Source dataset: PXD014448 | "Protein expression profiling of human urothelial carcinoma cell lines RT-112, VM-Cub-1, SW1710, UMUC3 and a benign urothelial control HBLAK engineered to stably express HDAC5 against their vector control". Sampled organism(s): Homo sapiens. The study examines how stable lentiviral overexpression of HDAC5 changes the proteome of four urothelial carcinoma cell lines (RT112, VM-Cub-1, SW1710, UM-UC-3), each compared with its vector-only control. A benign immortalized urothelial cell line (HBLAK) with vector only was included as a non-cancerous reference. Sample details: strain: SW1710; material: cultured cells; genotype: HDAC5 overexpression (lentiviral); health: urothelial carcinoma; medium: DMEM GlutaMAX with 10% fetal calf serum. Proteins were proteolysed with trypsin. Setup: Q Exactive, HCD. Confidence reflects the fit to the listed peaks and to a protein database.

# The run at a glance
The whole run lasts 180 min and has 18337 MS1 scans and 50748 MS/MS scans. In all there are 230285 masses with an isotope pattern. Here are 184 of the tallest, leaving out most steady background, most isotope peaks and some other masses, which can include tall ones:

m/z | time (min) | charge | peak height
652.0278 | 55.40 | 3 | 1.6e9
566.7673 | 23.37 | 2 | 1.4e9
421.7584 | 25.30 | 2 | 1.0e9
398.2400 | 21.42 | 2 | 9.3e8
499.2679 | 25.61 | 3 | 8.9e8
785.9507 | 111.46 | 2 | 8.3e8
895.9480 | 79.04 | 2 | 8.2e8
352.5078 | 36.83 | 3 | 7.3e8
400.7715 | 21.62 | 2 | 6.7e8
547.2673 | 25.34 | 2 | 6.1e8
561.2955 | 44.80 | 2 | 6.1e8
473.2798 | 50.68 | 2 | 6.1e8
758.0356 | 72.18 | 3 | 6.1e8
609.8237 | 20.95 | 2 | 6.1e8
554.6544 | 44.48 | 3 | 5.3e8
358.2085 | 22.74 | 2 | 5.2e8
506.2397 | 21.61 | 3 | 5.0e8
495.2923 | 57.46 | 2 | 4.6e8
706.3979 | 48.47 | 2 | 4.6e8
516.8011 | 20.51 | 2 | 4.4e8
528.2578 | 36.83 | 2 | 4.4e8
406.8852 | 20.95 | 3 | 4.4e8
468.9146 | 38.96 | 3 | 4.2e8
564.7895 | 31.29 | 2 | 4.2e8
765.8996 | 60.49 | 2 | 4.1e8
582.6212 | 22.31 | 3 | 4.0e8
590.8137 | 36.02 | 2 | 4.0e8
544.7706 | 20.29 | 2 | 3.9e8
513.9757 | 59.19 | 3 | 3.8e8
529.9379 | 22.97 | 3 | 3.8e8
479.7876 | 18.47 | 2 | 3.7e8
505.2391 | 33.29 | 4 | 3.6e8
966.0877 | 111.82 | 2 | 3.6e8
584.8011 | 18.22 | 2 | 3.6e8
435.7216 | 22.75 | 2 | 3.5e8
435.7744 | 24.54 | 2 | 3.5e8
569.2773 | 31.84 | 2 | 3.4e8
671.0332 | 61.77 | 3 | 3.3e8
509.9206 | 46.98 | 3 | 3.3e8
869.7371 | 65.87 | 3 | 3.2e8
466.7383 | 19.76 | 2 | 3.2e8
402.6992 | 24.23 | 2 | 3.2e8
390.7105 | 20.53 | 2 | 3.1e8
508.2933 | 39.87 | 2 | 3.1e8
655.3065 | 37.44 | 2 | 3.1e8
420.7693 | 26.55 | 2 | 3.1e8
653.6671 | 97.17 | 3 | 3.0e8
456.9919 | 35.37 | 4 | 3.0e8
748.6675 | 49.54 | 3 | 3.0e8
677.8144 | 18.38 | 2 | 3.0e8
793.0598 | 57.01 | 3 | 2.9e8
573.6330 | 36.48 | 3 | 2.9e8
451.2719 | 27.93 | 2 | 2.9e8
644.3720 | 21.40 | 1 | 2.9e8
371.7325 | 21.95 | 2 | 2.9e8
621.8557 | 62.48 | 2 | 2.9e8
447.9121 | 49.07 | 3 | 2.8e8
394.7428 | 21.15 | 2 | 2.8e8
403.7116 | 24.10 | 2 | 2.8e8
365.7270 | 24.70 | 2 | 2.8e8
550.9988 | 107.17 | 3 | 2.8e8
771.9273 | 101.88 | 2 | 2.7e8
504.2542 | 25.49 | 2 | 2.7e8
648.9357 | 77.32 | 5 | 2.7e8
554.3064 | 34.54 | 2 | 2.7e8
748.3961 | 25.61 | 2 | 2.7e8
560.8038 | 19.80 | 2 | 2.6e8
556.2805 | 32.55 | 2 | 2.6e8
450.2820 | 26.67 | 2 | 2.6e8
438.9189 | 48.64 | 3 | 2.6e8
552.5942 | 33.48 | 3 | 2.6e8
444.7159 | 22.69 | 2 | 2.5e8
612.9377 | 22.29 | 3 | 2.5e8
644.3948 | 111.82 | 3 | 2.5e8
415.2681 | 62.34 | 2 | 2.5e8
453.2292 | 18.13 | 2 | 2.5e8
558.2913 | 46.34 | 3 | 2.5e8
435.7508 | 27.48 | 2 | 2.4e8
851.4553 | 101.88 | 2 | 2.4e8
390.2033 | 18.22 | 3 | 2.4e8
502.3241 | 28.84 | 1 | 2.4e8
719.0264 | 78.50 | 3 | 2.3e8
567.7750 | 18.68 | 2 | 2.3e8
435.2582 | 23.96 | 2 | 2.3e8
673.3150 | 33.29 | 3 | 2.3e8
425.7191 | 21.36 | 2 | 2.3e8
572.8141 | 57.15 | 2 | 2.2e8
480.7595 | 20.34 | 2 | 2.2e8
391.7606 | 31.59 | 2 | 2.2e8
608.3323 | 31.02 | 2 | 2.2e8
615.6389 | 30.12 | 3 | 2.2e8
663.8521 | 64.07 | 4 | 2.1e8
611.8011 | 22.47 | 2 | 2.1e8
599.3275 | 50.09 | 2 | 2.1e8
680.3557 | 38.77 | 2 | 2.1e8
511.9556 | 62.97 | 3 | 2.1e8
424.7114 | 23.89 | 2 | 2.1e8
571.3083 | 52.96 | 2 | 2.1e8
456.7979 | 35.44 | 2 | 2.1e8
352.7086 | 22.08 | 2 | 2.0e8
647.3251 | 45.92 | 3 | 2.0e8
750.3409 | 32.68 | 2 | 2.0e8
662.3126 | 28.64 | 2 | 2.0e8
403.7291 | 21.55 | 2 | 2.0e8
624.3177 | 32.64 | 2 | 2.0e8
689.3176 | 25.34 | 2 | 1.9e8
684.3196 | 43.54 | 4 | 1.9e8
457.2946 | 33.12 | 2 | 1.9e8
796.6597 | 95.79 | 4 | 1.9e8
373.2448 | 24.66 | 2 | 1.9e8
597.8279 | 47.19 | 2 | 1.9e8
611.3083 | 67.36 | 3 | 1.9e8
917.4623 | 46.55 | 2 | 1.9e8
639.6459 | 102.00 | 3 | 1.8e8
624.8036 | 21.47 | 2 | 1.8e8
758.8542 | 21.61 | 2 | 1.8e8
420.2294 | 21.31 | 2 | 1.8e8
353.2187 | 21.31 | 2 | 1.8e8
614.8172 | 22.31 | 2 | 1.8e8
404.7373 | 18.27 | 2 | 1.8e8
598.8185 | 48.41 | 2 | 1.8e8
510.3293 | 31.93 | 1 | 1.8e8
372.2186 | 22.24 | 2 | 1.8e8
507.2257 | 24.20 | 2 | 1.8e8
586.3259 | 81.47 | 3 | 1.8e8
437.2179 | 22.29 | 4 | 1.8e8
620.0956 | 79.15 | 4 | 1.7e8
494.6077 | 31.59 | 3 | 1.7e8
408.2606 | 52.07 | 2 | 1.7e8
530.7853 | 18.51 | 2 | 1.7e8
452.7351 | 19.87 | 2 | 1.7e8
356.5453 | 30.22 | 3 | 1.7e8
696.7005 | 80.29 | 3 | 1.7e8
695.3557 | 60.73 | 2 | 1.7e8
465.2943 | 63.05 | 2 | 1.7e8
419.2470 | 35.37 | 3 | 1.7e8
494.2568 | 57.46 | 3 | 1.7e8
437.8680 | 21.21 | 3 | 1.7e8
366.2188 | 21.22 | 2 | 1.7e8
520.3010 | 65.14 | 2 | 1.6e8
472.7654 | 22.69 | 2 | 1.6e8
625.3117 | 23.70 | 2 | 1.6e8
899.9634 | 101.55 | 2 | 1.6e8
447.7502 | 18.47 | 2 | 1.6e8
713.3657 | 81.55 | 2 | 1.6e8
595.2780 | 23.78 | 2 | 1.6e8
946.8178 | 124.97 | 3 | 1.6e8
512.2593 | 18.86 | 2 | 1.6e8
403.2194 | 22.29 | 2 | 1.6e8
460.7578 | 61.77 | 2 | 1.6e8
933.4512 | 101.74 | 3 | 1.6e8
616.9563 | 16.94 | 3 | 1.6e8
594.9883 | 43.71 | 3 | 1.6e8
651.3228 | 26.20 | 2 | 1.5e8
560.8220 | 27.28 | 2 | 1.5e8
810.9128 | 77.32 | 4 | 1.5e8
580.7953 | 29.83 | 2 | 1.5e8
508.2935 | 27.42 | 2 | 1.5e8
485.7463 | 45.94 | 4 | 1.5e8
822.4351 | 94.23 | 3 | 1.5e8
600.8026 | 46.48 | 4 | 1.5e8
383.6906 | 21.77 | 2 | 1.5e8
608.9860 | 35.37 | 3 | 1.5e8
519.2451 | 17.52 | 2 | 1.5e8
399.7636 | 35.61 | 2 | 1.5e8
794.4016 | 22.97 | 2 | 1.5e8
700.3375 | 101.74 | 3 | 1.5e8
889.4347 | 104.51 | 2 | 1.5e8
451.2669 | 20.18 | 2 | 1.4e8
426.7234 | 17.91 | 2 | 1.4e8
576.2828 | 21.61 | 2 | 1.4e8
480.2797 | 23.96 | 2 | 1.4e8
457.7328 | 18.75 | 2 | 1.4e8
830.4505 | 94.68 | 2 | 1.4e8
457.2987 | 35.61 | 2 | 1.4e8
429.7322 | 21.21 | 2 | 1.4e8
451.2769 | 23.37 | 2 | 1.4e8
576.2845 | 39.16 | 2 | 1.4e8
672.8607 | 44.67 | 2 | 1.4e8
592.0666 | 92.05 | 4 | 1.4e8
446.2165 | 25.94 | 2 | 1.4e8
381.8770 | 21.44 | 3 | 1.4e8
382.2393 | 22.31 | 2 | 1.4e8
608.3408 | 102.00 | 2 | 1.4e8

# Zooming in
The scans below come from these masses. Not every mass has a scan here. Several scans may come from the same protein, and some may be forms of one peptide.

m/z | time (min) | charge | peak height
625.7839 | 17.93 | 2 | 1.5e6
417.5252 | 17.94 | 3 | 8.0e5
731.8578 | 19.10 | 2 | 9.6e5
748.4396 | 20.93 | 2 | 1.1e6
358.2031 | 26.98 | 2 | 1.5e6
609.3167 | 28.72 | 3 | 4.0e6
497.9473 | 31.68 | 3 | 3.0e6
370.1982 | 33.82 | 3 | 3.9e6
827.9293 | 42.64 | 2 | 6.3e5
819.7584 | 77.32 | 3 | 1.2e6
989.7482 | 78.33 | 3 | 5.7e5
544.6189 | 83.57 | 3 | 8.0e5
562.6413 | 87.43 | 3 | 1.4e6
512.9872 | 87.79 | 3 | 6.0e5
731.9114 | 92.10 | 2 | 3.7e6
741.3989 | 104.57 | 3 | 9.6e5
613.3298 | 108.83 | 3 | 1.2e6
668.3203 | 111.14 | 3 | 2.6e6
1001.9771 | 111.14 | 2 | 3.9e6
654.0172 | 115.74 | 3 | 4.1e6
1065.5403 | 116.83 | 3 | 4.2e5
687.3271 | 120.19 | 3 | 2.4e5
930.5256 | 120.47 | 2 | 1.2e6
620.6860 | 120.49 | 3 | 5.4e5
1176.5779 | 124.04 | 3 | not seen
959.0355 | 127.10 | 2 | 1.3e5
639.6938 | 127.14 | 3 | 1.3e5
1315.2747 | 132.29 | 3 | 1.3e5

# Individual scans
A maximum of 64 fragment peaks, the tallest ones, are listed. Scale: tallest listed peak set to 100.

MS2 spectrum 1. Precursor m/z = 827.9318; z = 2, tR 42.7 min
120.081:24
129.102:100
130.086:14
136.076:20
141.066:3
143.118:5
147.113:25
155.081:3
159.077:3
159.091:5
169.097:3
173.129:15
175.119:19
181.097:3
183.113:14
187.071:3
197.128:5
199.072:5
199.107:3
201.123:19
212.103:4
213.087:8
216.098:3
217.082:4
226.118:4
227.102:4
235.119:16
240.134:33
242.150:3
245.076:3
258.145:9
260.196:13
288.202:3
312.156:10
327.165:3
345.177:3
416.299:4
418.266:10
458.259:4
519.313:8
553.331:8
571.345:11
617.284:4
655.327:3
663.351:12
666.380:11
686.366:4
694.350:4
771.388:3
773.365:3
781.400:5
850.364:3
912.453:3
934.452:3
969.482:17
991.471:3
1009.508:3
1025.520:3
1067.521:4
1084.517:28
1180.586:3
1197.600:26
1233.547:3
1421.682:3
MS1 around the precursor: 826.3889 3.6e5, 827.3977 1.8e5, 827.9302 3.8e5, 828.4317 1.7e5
Identified fragments: y1 +K 147.113, y2 +I 260.196, y4 +GT 418.266, y5 +T 519.313, y6 +F 666.380, y7 +D 781.400, y9 +ST 969.482, y10 +D 1084.517, y11 +L 1197.600, y12++ +K 663.351, y14++ +SE 771.388, b2 +LS 201.123, b4 +EK 458.259, b5 +L 571.345, b6 +D 686.366, y1-H2O 129.102, y1-NH3 130.086, b2-H2O 183.113, b3-H2O 312.156, b5-H2O 553.331, a2 173.129, int. TG-H2O 141.066, int. TG 159.077, int. SE-H2O 199.072, int. SE 217.082, int. EK-H2O 240.134, int. EK 258.145, int. SEK-H2O 327.165, int. SEK 345.177, F immonium 120.081
Leading candidate: LSEKLDSTDFTGTIK (99%)
Source protein: Transferrin receptor protein 1 (TFRC, P02786)

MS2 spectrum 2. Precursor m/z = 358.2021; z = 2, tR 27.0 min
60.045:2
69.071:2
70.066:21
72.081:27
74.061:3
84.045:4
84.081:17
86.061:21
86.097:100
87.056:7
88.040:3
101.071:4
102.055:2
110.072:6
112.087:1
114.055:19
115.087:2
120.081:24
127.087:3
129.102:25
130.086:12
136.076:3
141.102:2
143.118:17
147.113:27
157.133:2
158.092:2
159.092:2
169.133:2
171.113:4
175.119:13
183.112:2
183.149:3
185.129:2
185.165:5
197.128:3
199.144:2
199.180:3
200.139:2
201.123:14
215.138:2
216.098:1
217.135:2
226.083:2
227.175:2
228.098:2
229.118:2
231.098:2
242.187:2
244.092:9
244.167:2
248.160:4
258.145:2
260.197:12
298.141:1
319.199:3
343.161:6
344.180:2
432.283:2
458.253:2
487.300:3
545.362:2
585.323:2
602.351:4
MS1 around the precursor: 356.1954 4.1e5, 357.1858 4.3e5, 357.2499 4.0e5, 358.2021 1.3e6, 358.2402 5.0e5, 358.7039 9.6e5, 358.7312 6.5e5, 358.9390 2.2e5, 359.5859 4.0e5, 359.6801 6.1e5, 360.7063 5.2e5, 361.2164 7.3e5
Identified fragments: y1 +K 147.113, b2 +TE 231.098, b3 +I 344.180, y1-H2O 129.102, y1-NH3 130.086, a1 74.061, P immonium 70.066, E-H2O immonium 84.045, K-NH3 immonium 84.081, L/I immonium 86.097, E immonium 102.055
Leading candidate: TEIAPGK (35%)
Source protein: Bifunctional heparan sulfate N-deacetylase/N-sulfotransferase 1 (NDST1, P52848), if the peptide is right

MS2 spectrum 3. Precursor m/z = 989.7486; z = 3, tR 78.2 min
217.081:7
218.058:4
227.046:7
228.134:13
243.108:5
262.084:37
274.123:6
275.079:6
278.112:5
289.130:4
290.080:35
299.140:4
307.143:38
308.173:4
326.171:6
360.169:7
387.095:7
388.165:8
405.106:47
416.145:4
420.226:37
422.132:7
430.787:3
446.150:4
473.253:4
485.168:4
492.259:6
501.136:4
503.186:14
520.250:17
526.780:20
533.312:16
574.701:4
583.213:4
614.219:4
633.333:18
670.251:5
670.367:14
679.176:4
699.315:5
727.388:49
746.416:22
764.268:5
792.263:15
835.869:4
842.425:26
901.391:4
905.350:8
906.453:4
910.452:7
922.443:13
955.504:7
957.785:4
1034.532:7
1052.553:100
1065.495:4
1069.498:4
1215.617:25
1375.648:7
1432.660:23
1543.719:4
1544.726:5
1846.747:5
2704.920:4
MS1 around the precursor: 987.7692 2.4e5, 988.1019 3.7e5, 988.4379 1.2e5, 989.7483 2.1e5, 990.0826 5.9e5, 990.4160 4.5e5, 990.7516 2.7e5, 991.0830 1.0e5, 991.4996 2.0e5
Identified fragments: y2 +C(cam)K 307.143, y3 +L 420.226, y4 +I 533.312, y5 +H 670.367, y6 +G 727.388, y7 +D 842.425, y8 +L 955.504, y9 +P 1052.553, y9++ 526.780, y10 +Y 1215.617, y11 +C(cam) 1375.648, y12 +G 1432.660, b2 +C(cam)E 290.080, b3 +D 405.106, b6 +C(cam)GG 679.176, b7 +L 792.263, b8 +L 905.350, y2-H2O 289.130, y9-H2O 1034.532, b3-H2O 387.095, a2 262.084, a7 764.268, int. SE 217.081, int. C(cam)G 218.058, int. GGL 228.134, int. NQ 243.108, int. LC(cam) 274.123, int. C(cam)GG 275.079, int. GHI 308.173, int. PLD 326.171, int. C(cam)GGL 388.165, int. PLDGH 520.250, int. PLDGHI 633.333
Leading candidate: C(cam)EDC(cam)GGLLSEGDNQGC(cam)YPLDGHILC(cam)K (99%)
Source protein: Lipoma-preferred partner (LPP, Q93052)

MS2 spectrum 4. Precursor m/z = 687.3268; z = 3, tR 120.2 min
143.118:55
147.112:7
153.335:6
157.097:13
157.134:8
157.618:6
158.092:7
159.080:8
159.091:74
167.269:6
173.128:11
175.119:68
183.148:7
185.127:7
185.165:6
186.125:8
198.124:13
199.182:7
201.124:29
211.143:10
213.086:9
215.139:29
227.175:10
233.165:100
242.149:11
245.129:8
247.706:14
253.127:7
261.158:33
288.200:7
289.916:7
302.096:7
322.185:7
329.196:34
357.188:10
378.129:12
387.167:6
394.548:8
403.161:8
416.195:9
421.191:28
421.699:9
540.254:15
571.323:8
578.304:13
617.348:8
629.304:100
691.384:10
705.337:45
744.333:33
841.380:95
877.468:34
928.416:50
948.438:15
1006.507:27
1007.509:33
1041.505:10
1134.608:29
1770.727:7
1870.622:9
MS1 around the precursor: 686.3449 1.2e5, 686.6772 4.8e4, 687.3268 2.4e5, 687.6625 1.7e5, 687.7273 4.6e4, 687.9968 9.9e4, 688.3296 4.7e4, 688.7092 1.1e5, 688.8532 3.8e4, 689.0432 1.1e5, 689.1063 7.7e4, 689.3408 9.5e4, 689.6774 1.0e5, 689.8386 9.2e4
Identified fragments: y1 +R 175.119, y5 629.304, y6 +D 744.333, y7 +P 841.380, y7++ 421.191, y8 +S 928.416, y9 +L 1041.505, b2 +(cam)-LW 357.188, b5 +SNF 705.337, b7 +WG 948.438, y1-NH3 158.092, b4-H2O 540.254, a1 143.118, a2 329.196, int. AL-CO 157.134, int. LS-CO 173.128, int. AL 185.127, int. LS 201.124, int. PD 213.086, int. GAL 242.149, W immonium 159.091
Leading candidate: (cam)-LWSNFWGALSPDGYYAR (75%)
Source protein: Procollagen-lysine,2-oxoglutarate 5-dioxygenase 2 (PLOD2, O00469), if the peptide is right

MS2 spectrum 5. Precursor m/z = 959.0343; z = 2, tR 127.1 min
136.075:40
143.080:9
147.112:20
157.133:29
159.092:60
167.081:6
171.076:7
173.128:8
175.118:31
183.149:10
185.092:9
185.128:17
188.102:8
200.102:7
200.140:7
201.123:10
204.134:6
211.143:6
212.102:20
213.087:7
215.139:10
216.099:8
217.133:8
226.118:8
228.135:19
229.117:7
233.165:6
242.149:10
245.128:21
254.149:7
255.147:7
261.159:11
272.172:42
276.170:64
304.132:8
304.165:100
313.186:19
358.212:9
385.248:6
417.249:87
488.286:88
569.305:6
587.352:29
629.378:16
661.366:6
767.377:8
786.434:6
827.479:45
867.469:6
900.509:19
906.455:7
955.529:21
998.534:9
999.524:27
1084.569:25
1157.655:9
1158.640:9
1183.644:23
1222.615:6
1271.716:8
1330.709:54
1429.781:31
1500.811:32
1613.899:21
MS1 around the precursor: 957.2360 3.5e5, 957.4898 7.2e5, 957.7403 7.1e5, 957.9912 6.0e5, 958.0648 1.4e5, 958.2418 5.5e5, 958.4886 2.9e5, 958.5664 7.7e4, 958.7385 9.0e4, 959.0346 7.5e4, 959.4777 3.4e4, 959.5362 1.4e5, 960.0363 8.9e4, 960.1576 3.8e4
Identified fragments: y1 +R 175.118, y2 +P 272.172, y5 +PFL 629.378, y7 +PT 827.479, y8 +Q 955.529, y9 +E 1084.569, y10 +V 1183.644, y11 +F 1330.709, y12 +V 1429.781, y13 +A 1500.811, y14 +L 1613.899, b2 +(cam)-VF 304.165, b3 +L 417.249, b4 +A 488.286, b5 +V 587.352, y2-NH3 255.147, a2 276.170, int. LA-CO 157.133, int. LP-CO 183.149, int. LA 185.128, int. VE-CO 201.123, int. LP 211.143, int. PF-CO 217.133, int. QP 226.118, int. VE 229.117, int. FL-CO 233.165, int. PF 245.128, int. FL 261.159, int. PFL 358.212
Leading candidate: (cam)-VFLAVFVEQPTPFLPR (70%)
Source protein: Multifunctional procollagen lysine hydroxylase and glycosyltransferase LH3 (PLOD3, O60568), if the peptide is right

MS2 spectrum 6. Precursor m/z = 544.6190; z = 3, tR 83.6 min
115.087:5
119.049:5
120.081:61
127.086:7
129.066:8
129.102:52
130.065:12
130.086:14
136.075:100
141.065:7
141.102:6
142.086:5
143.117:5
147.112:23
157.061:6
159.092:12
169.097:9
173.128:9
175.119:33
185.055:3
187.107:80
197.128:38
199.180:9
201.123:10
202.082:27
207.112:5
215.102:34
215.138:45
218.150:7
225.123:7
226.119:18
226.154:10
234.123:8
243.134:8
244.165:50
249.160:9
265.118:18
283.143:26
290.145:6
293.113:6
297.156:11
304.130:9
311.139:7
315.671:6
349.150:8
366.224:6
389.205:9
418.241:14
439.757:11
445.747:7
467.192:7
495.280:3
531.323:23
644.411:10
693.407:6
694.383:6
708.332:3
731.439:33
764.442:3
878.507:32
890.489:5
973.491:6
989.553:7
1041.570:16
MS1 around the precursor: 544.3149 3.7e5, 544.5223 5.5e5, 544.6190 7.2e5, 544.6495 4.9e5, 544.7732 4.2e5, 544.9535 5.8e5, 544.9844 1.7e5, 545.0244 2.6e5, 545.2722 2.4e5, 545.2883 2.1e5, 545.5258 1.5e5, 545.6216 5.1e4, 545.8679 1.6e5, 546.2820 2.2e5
Identified fragments: y1 +R 175.119, y2 +D 290.145, y3 +K 418.241, y4 +I 531.323, y5 +I 644.411, y6 +S 731.439, y6++ 366.224, y7 +F 878.507, y7++ 439.757, y8 +Y 1041.570, b2 +EL 243.134, b2-H2O 225.123, a2 215.138, int. SNF 349.150, F immonium 120.081, Y immonium 136.075
Leading candidate: ELSNFYFSIIKDR (99%)
Source protein: Isoleucine--tRNA ligase, mitochondrial (IARS2, Q9NSE4)

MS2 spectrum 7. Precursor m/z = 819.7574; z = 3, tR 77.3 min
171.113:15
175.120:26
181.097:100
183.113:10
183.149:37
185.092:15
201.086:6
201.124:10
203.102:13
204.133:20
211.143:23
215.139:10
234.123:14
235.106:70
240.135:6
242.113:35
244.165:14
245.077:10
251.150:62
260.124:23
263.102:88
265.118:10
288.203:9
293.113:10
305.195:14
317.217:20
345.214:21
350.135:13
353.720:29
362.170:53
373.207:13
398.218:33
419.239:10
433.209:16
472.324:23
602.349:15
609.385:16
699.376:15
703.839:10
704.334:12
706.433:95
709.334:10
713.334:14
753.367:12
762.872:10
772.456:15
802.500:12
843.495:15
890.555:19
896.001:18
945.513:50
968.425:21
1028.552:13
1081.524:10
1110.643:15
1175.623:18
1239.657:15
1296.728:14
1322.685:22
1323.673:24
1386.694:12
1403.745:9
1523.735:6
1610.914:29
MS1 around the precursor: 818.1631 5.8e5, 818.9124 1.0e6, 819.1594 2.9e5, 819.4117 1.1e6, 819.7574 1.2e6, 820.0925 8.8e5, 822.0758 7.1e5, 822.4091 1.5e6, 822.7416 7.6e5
Identified fragments: none
Leading candidate: not identified

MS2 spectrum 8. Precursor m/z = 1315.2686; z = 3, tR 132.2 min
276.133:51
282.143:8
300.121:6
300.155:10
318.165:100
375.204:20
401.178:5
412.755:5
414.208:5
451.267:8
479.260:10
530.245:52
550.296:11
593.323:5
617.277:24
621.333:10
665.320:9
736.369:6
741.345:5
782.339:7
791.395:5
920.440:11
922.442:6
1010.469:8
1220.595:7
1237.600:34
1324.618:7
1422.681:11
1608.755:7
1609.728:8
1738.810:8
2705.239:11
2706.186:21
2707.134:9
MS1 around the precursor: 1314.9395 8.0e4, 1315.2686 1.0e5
Identified fragments: y3 +PTT 318.165, y5 +PD 530.245, y6 +S 617.277, y13 1237.600, b2 +FQ 276.133, b3 +V 375.204, b22 2705.239, y3-H2O 300.155, y8-H2O 741.345, y13-NH3 1220.595, int. SPD 300.121, int. VWD 401.178, int. PPGQV 479.260, int. PPGQVA 550.296
Leading candidate: FQVWDYEEGEVEALLDRYFEADPPGQVAASPDPTT with an M+2 precursor (55%)
Source protein: 5-hydroxymethyl-dUMP N-hydrolase (DNPH1, O43598), if the peptide is right

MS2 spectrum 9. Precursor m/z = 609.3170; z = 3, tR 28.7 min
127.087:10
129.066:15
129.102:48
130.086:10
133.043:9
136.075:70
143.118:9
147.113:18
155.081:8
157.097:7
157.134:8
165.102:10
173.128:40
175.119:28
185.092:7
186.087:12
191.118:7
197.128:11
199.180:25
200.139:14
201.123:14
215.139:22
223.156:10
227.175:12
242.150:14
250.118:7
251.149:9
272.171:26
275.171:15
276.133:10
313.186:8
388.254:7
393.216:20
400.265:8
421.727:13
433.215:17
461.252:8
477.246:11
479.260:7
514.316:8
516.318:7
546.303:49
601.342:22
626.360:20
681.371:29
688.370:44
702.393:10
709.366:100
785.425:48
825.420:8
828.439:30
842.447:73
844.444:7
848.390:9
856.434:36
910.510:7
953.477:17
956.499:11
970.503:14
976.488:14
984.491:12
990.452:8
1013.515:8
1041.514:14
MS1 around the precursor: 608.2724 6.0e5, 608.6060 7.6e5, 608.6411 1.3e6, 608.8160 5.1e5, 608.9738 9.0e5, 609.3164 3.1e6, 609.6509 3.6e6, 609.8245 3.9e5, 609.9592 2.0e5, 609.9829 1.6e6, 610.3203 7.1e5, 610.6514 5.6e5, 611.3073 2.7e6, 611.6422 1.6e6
Identified fragments: y1 +R 175.119, y2 +P 272.171, y3 +K 400.265, y5 +SN 601.342, y6 +S 688.370, y7 +P 785.425, y7++ 393.216, y8 +G 842.447, y8++ 421.727, y9 +Q 970.503, b3 +RFE 433.215, b4 +L 546.303, b5 +Y 709.366, b6 +F 856.434, b7 +Q 984.491, b8 +G 1041.514, y8-NH3 825.420, y9-NH3 953.477, y9-NH3++ 477.246, a5 681.371, a6 828.439, a7 956.499, a8 1013.515, int. GP-CO 127.087, int. GP 155.081, int. PS-CO 157.097, int. PS 185.092, int. QG 186.087, int. FQ 276.133, Y immonium 136.075
Leading candidate: RFELYFQGPSSNKPR (99%)
Source protein: DNA replication licensing factor MCM7 (MCM7, P33993)

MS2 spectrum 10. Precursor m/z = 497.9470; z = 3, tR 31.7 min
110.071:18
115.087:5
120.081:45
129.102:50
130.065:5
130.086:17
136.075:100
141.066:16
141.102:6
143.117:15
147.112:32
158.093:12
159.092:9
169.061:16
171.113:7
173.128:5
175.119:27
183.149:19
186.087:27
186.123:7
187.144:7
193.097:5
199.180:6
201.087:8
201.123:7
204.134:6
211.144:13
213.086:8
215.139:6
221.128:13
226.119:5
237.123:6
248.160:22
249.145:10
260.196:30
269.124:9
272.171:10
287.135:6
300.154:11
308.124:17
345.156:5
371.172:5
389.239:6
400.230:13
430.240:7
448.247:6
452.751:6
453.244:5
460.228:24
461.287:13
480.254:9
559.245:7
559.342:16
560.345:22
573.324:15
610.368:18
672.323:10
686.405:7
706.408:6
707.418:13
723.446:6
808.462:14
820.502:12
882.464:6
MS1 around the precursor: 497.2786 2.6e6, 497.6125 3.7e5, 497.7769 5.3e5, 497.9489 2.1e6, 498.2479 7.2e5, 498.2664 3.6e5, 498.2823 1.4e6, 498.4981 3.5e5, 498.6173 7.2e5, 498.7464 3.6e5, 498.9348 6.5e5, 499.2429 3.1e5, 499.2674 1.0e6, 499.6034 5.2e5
Identified fragments: y1 +R 175.119, y3 +PQ 400.230, y4++ +P 249.145, y5 +L 610.368, y6 +I 723.446, y7 +P 820.502, b2 +GK 186.123, b6 559.245, b7 +L 672.323, b9 +PI 882.464, y1-NH3 158.093, y4-NH3 480.254
Leading candidate: GKDGSNLPILPPQR (99%)
Source protein: Myoferlin (MYOF, Q9NZM1)

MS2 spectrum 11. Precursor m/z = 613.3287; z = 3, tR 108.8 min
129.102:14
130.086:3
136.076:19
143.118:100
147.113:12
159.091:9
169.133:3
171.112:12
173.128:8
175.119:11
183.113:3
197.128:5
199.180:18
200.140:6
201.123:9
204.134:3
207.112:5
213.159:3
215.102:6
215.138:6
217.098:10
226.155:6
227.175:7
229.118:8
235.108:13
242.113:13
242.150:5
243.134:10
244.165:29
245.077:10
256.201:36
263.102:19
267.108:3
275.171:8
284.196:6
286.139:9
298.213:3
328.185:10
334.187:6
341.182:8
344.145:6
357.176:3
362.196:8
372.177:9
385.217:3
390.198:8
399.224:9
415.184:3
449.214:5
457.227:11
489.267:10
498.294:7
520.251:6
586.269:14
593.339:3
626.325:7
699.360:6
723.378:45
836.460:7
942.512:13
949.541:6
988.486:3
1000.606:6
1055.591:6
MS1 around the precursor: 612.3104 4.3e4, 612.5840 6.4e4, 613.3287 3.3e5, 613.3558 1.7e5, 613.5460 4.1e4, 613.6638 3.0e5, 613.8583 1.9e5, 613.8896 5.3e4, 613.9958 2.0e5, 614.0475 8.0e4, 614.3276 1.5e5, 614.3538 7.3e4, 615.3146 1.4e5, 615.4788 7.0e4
Identified fragments: y1 +K 147.113, y2 +G 204.134, y3 +A 275.171, y4 +D 390.198, y5 +V 489.267, y6 +H 626.325, y7 +P 723.378, y7++ 362.196, y8 +I 836.460, y9 +L 949.541, b2 +FD 263.102, y1-H2O 129.102, y1-NH3 130.086, a2 235.108, int. LGL 284.196, int. DLG 286.139, int. DVL 328.185, int. PHV 334.187, int. EDV 344.145, int. DLGL 399.224, int. GLED 415.184, int. PHVD 449.214, int. LEDV 457.227, int. PHVDA 520.251
Leading candidate: FDLGLEDVLIPHVDAGK (99%)
Source protein: Mannosyl-oligosaccharide 1,2-alpha-mannosidase IB (MAN1A2, O60476)

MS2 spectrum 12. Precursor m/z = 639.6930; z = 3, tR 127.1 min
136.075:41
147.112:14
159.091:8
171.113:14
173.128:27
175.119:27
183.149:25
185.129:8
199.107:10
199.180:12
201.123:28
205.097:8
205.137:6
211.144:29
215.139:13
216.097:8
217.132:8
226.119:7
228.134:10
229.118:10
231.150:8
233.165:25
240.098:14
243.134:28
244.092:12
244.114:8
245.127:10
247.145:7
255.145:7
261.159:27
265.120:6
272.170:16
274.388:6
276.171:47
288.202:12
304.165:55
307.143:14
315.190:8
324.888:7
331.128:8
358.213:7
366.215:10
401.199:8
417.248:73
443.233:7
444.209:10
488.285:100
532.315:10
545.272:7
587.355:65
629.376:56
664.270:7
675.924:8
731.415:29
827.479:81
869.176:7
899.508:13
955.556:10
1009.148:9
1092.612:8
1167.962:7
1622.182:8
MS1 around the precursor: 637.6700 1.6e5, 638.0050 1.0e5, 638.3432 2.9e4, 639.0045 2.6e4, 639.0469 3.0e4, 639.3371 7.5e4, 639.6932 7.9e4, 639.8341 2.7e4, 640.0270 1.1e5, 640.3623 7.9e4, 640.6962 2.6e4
Identified fragments: y1 +R 175.119, y2 +P 272.170, y4 +FL 532.315, y5 +P 629.376, y5++ 315.190, y7 +PT 827.479, b2 +(cam)-VF 304.165, b3 +L 417.248, b4 +A 488.285, b5 +V 587.355, y2-NH3 255.145, a2 276.171, int. AV 171.113, int. LP-CO 183.149, int. LA 185.129, int. PT 199.107, int. VE-CO 201.123, int. LP 211.144, int. PF-CO 217.132, int. QP 226.119, int. VE 229.118, int. FL-CO 233.165, int. PF 245.127, int. VF 247.145, int. FL 261.159, int. PFL 358.213
Leading candidate: (cam)-VFLAVFVEQPTPFLPR (75%)
Source protein: Multifunctional procollagen lysine hydroxylase and glycosyltransferase LH3 (PLOD3, O60568), if the peptide is right

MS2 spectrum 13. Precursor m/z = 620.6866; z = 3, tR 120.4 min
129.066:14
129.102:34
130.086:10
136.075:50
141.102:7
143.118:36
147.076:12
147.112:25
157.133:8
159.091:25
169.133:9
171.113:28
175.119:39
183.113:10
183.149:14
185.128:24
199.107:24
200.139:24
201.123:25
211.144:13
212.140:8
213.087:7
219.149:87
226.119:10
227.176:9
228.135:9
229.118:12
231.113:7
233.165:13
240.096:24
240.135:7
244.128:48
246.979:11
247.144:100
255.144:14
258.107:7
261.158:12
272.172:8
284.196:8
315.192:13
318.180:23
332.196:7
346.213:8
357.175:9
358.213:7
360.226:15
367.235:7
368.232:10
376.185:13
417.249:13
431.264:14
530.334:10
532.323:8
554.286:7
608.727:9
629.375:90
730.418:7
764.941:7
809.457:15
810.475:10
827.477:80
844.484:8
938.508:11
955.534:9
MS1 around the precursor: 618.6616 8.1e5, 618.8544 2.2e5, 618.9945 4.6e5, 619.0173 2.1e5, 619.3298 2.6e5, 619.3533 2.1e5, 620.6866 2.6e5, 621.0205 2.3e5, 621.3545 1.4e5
Identified fragments: y1 +R 175.119, y2 +P 272.172, y4 +FL 532.323, y5 +P 629.375, y5++ 315.192, y6 +T 730.418, y7 +P 827.477, y8 +Q 955.534, b2 +VF 247.144, b3 +L 360.226, b4 +A 431.264, b5 +V 530.334, y2-NH3 255.144, y3-NH3 368.232, y8-NH3 938.508, a2 219.149, int. AV-CO 143.118, int. LA-CO 157.133, int. AV 171.113, int. LP-CO 183.149, int. LA 185.128, int. PT 199.107, int. VE-CO 201.123, int. LP 211.144, int. QP 226.119, int. VE 229.118, int. FL-CO 233.165, int. EQ-H2O 240.096, int. EQ 258.107, int. FL 261.158, int. LAV 284.196, int. AVF 318.180, int. FLA 332.196, int. VFV 346.213, int. VEQ 357.175, int. PFL 358.213, int. FVE 376.185, int. AVFV 417.249
Leading candidate: VFLAVFVEQPTPFLPR (99%)
Source protein: Multifunctional procollagen lysine hydroxylase and glycosyltransferase LH3 (PLOD3, O60568)

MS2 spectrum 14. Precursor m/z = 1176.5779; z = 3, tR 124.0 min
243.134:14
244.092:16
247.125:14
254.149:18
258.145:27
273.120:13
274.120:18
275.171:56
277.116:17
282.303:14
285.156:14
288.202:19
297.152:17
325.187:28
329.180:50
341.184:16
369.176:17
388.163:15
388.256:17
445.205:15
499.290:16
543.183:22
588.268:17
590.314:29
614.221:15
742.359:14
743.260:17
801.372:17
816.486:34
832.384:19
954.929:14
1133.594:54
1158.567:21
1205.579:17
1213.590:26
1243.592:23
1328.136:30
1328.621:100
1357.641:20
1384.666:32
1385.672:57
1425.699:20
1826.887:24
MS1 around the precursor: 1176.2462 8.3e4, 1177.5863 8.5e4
Identified fragments: y2 +QK 275.171, y3 +L 388.256, y5 +SD 590.314, y7 +LL 816.486, y22++ 1213.590, y25++ +GGD 1328.136, y26++ +I 1384.666, b5 499.290, y2-NH3 258.145, y27-NH3++ 1425.699, b3-H2O 254.149, b4-NH3 369.176, int. GAD 244.092, int. ITN 329.180, int. NLC(cam) 388.163
Leading candidate: GITNLC(cam)VIGGDGSLTGADTFRSEWSDLLSDLQK with an M+2 precursor (85%)
Source protein: ATP-dependent 6-phosphofructokinase, muscle type (PFKM, P08237)

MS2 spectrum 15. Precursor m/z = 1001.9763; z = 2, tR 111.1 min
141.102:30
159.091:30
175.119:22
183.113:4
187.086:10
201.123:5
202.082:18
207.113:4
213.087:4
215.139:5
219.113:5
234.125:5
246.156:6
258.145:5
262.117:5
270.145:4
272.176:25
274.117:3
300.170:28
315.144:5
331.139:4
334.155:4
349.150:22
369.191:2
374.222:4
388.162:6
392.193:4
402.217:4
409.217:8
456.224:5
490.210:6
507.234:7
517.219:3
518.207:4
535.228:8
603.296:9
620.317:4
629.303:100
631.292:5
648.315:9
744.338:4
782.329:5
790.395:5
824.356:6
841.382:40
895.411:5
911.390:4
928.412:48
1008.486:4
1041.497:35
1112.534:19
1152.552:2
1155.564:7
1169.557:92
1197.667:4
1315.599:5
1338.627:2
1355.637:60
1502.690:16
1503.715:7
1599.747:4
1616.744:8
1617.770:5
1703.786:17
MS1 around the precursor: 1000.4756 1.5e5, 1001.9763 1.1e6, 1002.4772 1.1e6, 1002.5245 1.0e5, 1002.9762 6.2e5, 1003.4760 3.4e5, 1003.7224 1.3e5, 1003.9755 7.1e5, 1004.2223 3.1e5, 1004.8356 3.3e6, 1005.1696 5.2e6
Identified fragments: y1 +R 175.119, y2 +A 246.156, y3 +Y 409.217, y5 +GY 629.303, y7 +PD 841.382, y8 +S 928.412, y9 +L 1041.497, y10 +A 1112.534, y11 +G 1169.557, y12 +W 1355.637, y13 +F 1502.690, y14 +N 1616.744, y15 +S 1703.786, b2 +LW 300.170, b5 +SNF 648.315, y3-NH3 392.193, y7-NH3 824.356, y8-NH3 911.390, b3-H2O 369.191, b5-NH3 631.292, a2 272.176, a5 620.317, int. LS-H2O 183.113, int. LS 201.123, int. SN 202.082, int. PD 213.087, int. NF-CO 234.125, int. NF 262.117, int. WS 274.117, int. WGA 315.144, int. SNF-H2O 331.139, int. FW 334.155, int. SNF 349.150, int. WSN 388.162, int. WSNF 535.228, W immonium 159.091
Leading candidate: LWSNFWGALSPDGYYAR (99%)
Source protein: Procollagen-lysine,2-oxoglutarate 5-dioxygenase 2 (PLOD2, O00469)

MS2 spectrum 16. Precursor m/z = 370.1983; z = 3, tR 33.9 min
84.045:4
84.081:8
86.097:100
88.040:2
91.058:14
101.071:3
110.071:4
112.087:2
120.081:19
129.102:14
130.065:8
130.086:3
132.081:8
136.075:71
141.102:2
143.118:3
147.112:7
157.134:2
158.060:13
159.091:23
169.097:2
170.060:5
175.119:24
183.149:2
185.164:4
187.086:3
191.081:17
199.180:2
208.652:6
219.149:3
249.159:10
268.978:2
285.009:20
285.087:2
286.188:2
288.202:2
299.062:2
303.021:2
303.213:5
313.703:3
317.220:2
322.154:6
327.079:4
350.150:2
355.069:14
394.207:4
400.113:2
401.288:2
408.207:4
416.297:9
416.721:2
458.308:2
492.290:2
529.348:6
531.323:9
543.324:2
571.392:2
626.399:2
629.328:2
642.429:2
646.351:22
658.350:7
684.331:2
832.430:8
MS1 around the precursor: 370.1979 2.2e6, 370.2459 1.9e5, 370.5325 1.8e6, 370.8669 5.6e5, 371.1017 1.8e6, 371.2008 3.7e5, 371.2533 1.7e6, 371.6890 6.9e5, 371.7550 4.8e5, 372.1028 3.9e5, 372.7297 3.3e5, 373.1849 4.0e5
Identified fragments: y1 +R 175.119, y2 +K 303.213, y3 +L 416.297, y3++ 208.652, y4 +D 531.323, y5 +D 646.351, y6 +W 832.430, y6++ 416.721, y2-NH3 286.188, y5-NH3 629.328, y6-NH3++ 408.207, a2 249.159, int. YW-CO 322.154, int. YW 350.150, K-NH3 immonium 84.081, L/I immonium 86.097, D immonium 88.040, R-NH3 immonium 112.087, Y immonium 136.075, W immonium 159.091
Leading candidate: LYWDDLKR (99%)
Source protein: Transferrin receptor protein 1 (TFRC, P02786)

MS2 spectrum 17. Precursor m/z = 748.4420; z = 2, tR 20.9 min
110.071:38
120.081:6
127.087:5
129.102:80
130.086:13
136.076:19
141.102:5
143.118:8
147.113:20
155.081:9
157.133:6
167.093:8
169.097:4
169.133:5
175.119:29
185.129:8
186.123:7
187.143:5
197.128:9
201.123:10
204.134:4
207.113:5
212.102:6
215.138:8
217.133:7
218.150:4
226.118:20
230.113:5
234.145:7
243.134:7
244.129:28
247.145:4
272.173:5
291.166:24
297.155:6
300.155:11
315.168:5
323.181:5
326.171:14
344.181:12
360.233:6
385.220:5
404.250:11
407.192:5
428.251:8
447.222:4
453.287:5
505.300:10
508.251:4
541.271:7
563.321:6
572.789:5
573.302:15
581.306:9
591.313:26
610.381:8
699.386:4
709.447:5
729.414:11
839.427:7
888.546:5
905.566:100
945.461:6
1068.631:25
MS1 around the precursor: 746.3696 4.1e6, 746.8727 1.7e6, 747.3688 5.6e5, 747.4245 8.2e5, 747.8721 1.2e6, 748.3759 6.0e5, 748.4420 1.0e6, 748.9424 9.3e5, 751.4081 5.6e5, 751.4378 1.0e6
Identified fragments: y1 +R 175.119, y3 +GK 360.233, y5 +HI 610.381, y6 +V 709.447, y8 +PV 905.566, y8++ 453.287, y9 +Y 1068.631, b2 +LA 185.129, b3 +D 300.155, b4 +K 428.251, b5 +Y 591.313, y8-NH3 888.546, b5-H2O 573.302, b7-H2O++ 385.220, a2 157.133, a5 563.321, int. PV-CO 169.133, int. GK 186.123, int. PV 197.128, int. DK 244.129, int. ADK 315.168, int. DKY 407.192, H immonium 110.071, Y immonium 136.076
Leading candidate: LADKYPVVHIGKR (99%)
Source protein: Procollagen-lysine,2-oxoglutarate 5-dioxygenase 2 (PLOD2, O00469)

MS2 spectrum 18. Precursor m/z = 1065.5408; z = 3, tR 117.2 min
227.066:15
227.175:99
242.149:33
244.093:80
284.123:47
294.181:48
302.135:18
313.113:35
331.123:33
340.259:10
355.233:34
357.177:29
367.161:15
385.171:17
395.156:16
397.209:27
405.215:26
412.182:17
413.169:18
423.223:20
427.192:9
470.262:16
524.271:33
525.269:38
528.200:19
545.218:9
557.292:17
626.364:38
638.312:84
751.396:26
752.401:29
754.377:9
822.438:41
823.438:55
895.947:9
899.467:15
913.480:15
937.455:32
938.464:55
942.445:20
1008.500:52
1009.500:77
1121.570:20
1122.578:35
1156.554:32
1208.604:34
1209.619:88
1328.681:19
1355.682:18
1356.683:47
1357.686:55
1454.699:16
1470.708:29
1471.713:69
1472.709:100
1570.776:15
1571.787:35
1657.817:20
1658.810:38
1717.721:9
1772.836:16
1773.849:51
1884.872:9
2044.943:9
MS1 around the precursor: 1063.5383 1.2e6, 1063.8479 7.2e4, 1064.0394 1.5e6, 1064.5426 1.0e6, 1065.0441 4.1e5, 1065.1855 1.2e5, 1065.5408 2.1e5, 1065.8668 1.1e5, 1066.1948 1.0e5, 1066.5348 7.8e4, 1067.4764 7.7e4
Identified fragments: y6 626.364, y8 +C(cam)L 899.467, y11 +WKD 1328.681, y17 2044.943, y20++ +PGI 1156.554, b3 +ADP 284.123, b4 +I 397.209
Leading candidate: ADPIVGSLEPGIYAGYFDWKDC(cam)LPPTGVR with an M+1 precursor (85%)
Source protein: Exocyst complex component 2 (EXOC2, Q96KP1)

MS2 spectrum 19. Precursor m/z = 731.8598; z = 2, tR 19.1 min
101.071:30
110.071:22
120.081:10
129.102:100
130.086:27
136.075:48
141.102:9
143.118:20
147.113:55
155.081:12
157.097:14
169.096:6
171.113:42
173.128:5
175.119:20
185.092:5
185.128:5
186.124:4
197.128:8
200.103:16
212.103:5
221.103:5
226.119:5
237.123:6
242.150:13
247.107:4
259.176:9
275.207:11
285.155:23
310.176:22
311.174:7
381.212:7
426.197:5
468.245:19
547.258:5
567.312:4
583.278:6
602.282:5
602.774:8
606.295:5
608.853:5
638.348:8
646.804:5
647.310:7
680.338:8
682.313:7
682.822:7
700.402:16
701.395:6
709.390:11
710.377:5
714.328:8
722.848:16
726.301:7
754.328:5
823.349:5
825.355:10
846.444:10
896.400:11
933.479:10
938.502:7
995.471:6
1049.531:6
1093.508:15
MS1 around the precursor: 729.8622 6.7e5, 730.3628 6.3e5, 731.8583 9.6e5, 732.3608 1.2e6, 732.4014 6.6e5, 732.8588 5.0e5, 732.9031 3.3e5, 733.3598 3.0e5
Identified fragments: y1 +K 147.113, y2 +Y 310.176, y3 +A 381.212, y4 +S 468.245, y5 +V 567.312, y6 +A 638.348, y7 +A 709.390, y8 +H 846.444, y9 +S 933.479, y10 +C(cam) 1093.508, y10++ 547.258, y12++ +AQ 646.804, b2 +VA 171.113, b3 +A 242.150, b7 754.328, b9 +AA 896.400, b10 +V 995.471, y1-H2O 129.102, y1-NH3 130.086, y11-H2O++ 602.282, y11-NH3++ 602.774, a2 143.118, p-H2O++ 722.848, int. AQ 200.103, Q immonium 101.071, H immonium 110.071, Y immonium 136.075, y12++ iso1 647.310
Leading candidate: VAAQC(cam)SHAAVSAYK (99%)
Source protein: Peptidyl-tRNA hydrolase 2, mitochondrial (PTRH2, Q9Y3E5)

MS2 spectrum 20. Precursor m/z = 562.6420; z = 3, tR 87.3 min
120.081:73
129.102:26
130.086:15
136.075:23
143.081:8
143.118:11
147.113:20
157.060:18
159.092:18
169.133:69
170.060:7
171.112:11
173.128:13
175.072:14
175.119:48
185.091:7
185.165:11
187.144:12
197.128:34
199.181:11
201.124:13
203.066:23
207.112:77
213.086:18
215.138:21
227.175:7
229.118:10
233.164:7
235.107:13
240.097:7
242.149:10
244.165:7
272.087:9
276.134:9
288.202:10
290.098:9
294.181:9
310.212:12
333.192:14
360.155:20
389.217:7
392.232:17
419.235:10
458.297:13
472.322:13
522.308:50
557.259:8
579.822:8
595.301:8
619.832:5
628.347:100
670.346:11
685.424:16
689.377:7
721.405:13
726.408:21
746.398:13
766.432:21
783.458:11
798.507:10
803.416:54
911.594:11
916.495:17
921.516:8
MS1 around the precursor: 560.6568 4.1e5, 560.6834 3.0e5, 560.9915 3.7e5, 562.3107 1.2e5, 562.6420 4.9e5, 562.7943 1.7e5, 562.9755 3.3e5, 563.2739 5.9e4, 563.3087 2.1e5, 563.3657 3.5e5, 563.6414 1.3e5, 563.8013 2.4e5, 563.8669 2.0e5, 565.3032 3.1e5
Identified fragments: y1 +R 175.119, y6 783.458, y6++ 392.232, y8++ +FL 522.308, y9++ +D 579.822, y10++ +P 628.347, y12++ +PV 726.408, b2 +SF 235.107, y6-NH3 766.432, y10-NH3++ 619.832, a2 207.112, int. PVP 294.181, int. PDF 360.155, F immonium 120.081
Leading candidate: SFPVPDFLPNQLRR (90%)
Source protein: Prolyl 3-hydroxylase 3 (P3H3, Q8IVL6)

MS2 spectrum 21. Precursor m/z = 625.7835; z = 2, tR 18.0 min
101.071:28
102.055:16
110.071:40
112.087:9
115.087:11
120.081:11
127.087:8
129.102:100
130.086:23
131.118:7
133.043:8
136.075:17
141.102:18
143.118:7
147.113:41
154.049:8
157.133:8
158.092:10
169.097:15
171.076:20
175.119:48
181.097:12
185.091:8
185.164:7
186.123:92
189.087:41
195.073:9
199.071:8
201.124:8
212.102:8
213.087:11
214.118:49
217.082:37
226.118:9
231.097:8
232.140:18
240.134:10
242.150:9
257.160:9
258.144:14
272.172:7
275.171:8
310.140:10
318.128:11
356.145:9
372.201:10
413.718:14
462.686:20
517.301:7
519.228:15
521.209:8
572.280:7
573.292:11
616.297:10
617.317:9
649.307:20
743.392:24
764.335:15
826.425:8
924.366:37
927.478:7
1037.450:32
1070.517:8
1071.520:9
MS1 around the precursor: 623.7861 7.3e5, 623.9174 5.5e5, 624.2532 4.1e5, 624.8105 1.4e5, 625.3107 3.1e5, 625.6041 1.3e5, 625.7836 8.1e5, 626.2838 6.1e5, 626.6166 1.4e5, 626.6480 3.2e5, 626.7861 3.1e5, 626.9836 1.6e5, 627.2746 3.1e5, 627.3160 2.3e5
Identified fragments: y1 +R 175.119, y2 +G 232.140, y4 +C(cam)E 521.209, y5 +K 649.307, y6 +D 764.335, y7 +C(cam) 924.366, y7++ 462.686, y8 +I 1037.450, y8++ 519.228, b2 +NV 214.118, y1-NH3 158.092, a2 186.123, E immonium 102.055, R-NH3 immonium 112.087, C(cam) immonium 133.043
Leading candidate: NVIC(cam)DKC(cam)EGR (99%)
Source protein: DnaJ homolog subfamily A member 1 (DNAJA1, P31689)

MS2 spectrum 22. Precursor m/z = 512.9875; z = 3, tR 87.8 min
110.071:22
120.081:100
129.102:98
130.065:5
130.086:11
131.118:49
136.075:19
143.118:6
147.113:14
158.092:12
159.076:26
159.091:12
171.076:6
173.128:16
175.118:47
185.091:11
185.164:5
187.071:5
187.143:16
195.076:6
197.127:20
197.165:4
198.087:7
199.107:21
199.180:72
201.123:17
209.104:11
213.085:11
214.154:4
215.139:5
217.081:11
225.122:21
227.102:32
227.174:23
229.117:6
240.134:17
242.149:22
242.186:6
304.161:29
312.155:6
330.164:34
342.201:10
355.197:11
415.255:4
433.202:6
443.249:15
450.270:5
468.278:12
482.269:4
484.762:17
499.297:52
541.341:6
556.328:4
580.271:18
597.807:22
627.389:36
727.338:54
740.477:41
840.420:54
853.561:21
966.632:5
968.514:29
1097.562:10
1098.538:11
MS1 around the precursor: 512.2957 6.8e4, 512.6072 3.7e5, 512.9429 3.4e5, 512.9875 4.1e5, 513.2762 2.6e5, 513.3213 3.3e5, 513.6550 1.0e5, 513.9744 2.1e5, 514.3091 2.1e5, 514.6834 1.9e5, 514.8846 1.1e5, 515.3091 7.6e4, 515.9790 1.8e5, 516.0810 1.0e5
Identified fragments: y1 +R 175.118, y4 +PVQ 499.297, y5 +K 627.389, y6 +I 740.477, y7 +L 853.561, y8 +L 966.632, y9++ +D 541.341, b2 +LQ 242.149, y1-NH3 158.092, y4-NH3 482.269, b2-NH3 225.122, a2 214.154, int. LTD-H2O 312.155, int. LTD 330.164, int. DLL 342.201, int. LTDL 443.249
Leading candidate: LQLTDLLIKPVQR (99%)
Source protein: Triple functional domain protein (TRIO, O75962)

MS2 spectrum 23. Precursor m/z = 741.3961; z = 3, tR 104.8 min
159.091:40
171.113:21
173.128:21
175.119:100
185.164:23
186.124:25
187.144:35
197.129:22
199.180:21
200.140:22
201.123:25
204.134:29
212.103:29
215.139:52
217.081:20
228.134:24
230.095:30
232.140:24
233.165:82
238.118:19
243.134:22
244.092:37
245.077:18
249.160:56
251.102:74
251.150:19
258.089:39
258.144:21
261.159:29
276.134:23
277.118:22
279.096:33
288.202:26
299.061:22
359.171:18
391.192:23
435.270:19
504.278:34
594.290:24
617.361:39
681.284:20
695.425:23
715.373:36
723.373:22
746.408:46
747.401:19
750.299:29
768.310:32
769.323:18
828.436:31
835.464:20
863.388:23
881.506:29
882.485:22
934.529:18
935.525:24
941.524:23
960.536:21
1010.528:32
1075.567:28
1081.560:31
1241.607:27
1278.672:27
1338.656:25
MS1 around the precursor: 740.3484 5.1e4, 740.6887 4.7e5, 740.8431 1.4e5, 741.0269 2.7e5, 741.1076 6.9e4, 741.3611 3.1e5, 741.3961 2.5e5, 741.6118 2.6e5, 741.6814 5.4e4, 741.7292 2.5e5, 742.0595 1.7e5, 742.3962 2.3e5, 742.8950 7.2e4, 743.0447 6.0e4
Identified fragments: none
Leading candidate: unassigned

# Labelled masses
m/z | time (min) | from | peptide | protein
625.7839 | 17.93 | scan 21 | NVIC(cam)DKC(cam)EGR | DNAJA1
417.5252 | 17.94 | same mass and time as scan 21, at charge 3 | NVIC(cam)DKC(cam)EGR | DNAJA1
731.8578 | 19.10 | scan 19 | VAAQC(cam)SHAAVSAYK | PTRH2
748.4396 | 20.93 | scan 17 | LADKYPVVHIGKR | PLOD2
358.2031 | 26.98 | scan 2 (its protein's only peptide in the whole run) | TEIAPGK (only a guess) | NDST1, if the peptide is right (rests on one peptide)
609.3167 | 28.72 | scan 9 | RFELYFQGPSSNKPR | MCM7
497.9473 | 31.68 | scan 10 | GKDGSNLPILPPQR | MYOF
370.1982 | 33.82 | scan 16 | LYWDDLKR | TFRC
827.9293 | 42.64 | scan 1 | LSEKLDSTDFTGTIK | TFRC
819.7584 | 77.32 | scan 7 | not assigned | -
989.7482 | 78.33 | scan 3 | C(cam)EDC(cam)GGLLSEGDNQGC(cam)YPLDGHILC(cam)K | LPP
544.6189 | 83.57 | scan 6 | ELSNFYFSIIKDR | IARS2
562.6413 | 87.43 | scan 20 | SFPVPDFLPNQLRR | P3H3
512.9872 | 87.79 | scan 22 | LQLTDLLIKPVQR | TRIO
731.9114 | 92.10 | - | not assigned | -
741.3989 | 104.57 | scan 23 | not assigned | -
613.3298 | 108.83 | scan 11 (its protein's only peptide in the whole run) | FDLGLEDVLIPHVDAGK | MAN1A2 (rests on one peptide)
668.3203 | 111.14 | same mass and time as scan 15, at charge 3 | LWSNFWGALSPDGYYAR | PLOD2
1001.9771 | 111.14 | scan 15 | LWSNFWGALSPDGYYAR | PLOD2
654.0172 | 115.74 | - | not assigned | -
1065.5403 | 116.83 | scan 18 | ADPIVGSLEPGIYAGYFDWKDC(cam)LPPTGVR with an M+1 precursor | EXOC2
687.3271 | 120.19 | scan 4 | (cam)-LWSNFWGALSPDGYYAR (uncertain) | PLOD2, if the peptide is right
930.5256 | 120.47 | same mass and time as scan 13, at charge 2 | VFLAVFVEQPTPFLPR | PLOD3
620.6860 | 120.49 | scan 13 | VFLAVFVEQPTPFLPR | PLOD3
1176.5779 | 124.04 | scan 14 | GITNLC(cam)VIGGDGSLTGADTFRSEWSDLLSDLQK with an M+2 precursor | PFKM
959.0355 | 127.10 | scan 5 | (cam)-VFLAVFVEQPTPFLPR (uncertain) | PLOD3, if the peptide is right
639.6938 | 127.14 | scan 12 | (cam)-VFLAVFVEQPTPFLPR (uncertain) | PLOD3, if the peptide is right
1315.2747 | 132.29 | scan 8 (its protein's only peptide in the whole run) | FQVWDYEEGEVEALLDRYFEADPPGQVAASPDPTT with an M+2 precursor (uncertain) | DNPH1, if the peptide is right (rests on one peptide)

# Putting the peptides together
- Scans 1 and 16: 2 peptides of Transferrin receptor protein 1 (TFRC, P02786). These scans cover residues 122-129 and 131-145 of its 760 residues.
- Scans 15 and 17: 2 peptides of Procollagen-lysine,2-oxoglutarate 5-dioxygenase 2 (PLOD2, O00469). These scans cover residues 150-162 and 424-440 of its 737 residues. Scan 4 may belong here too.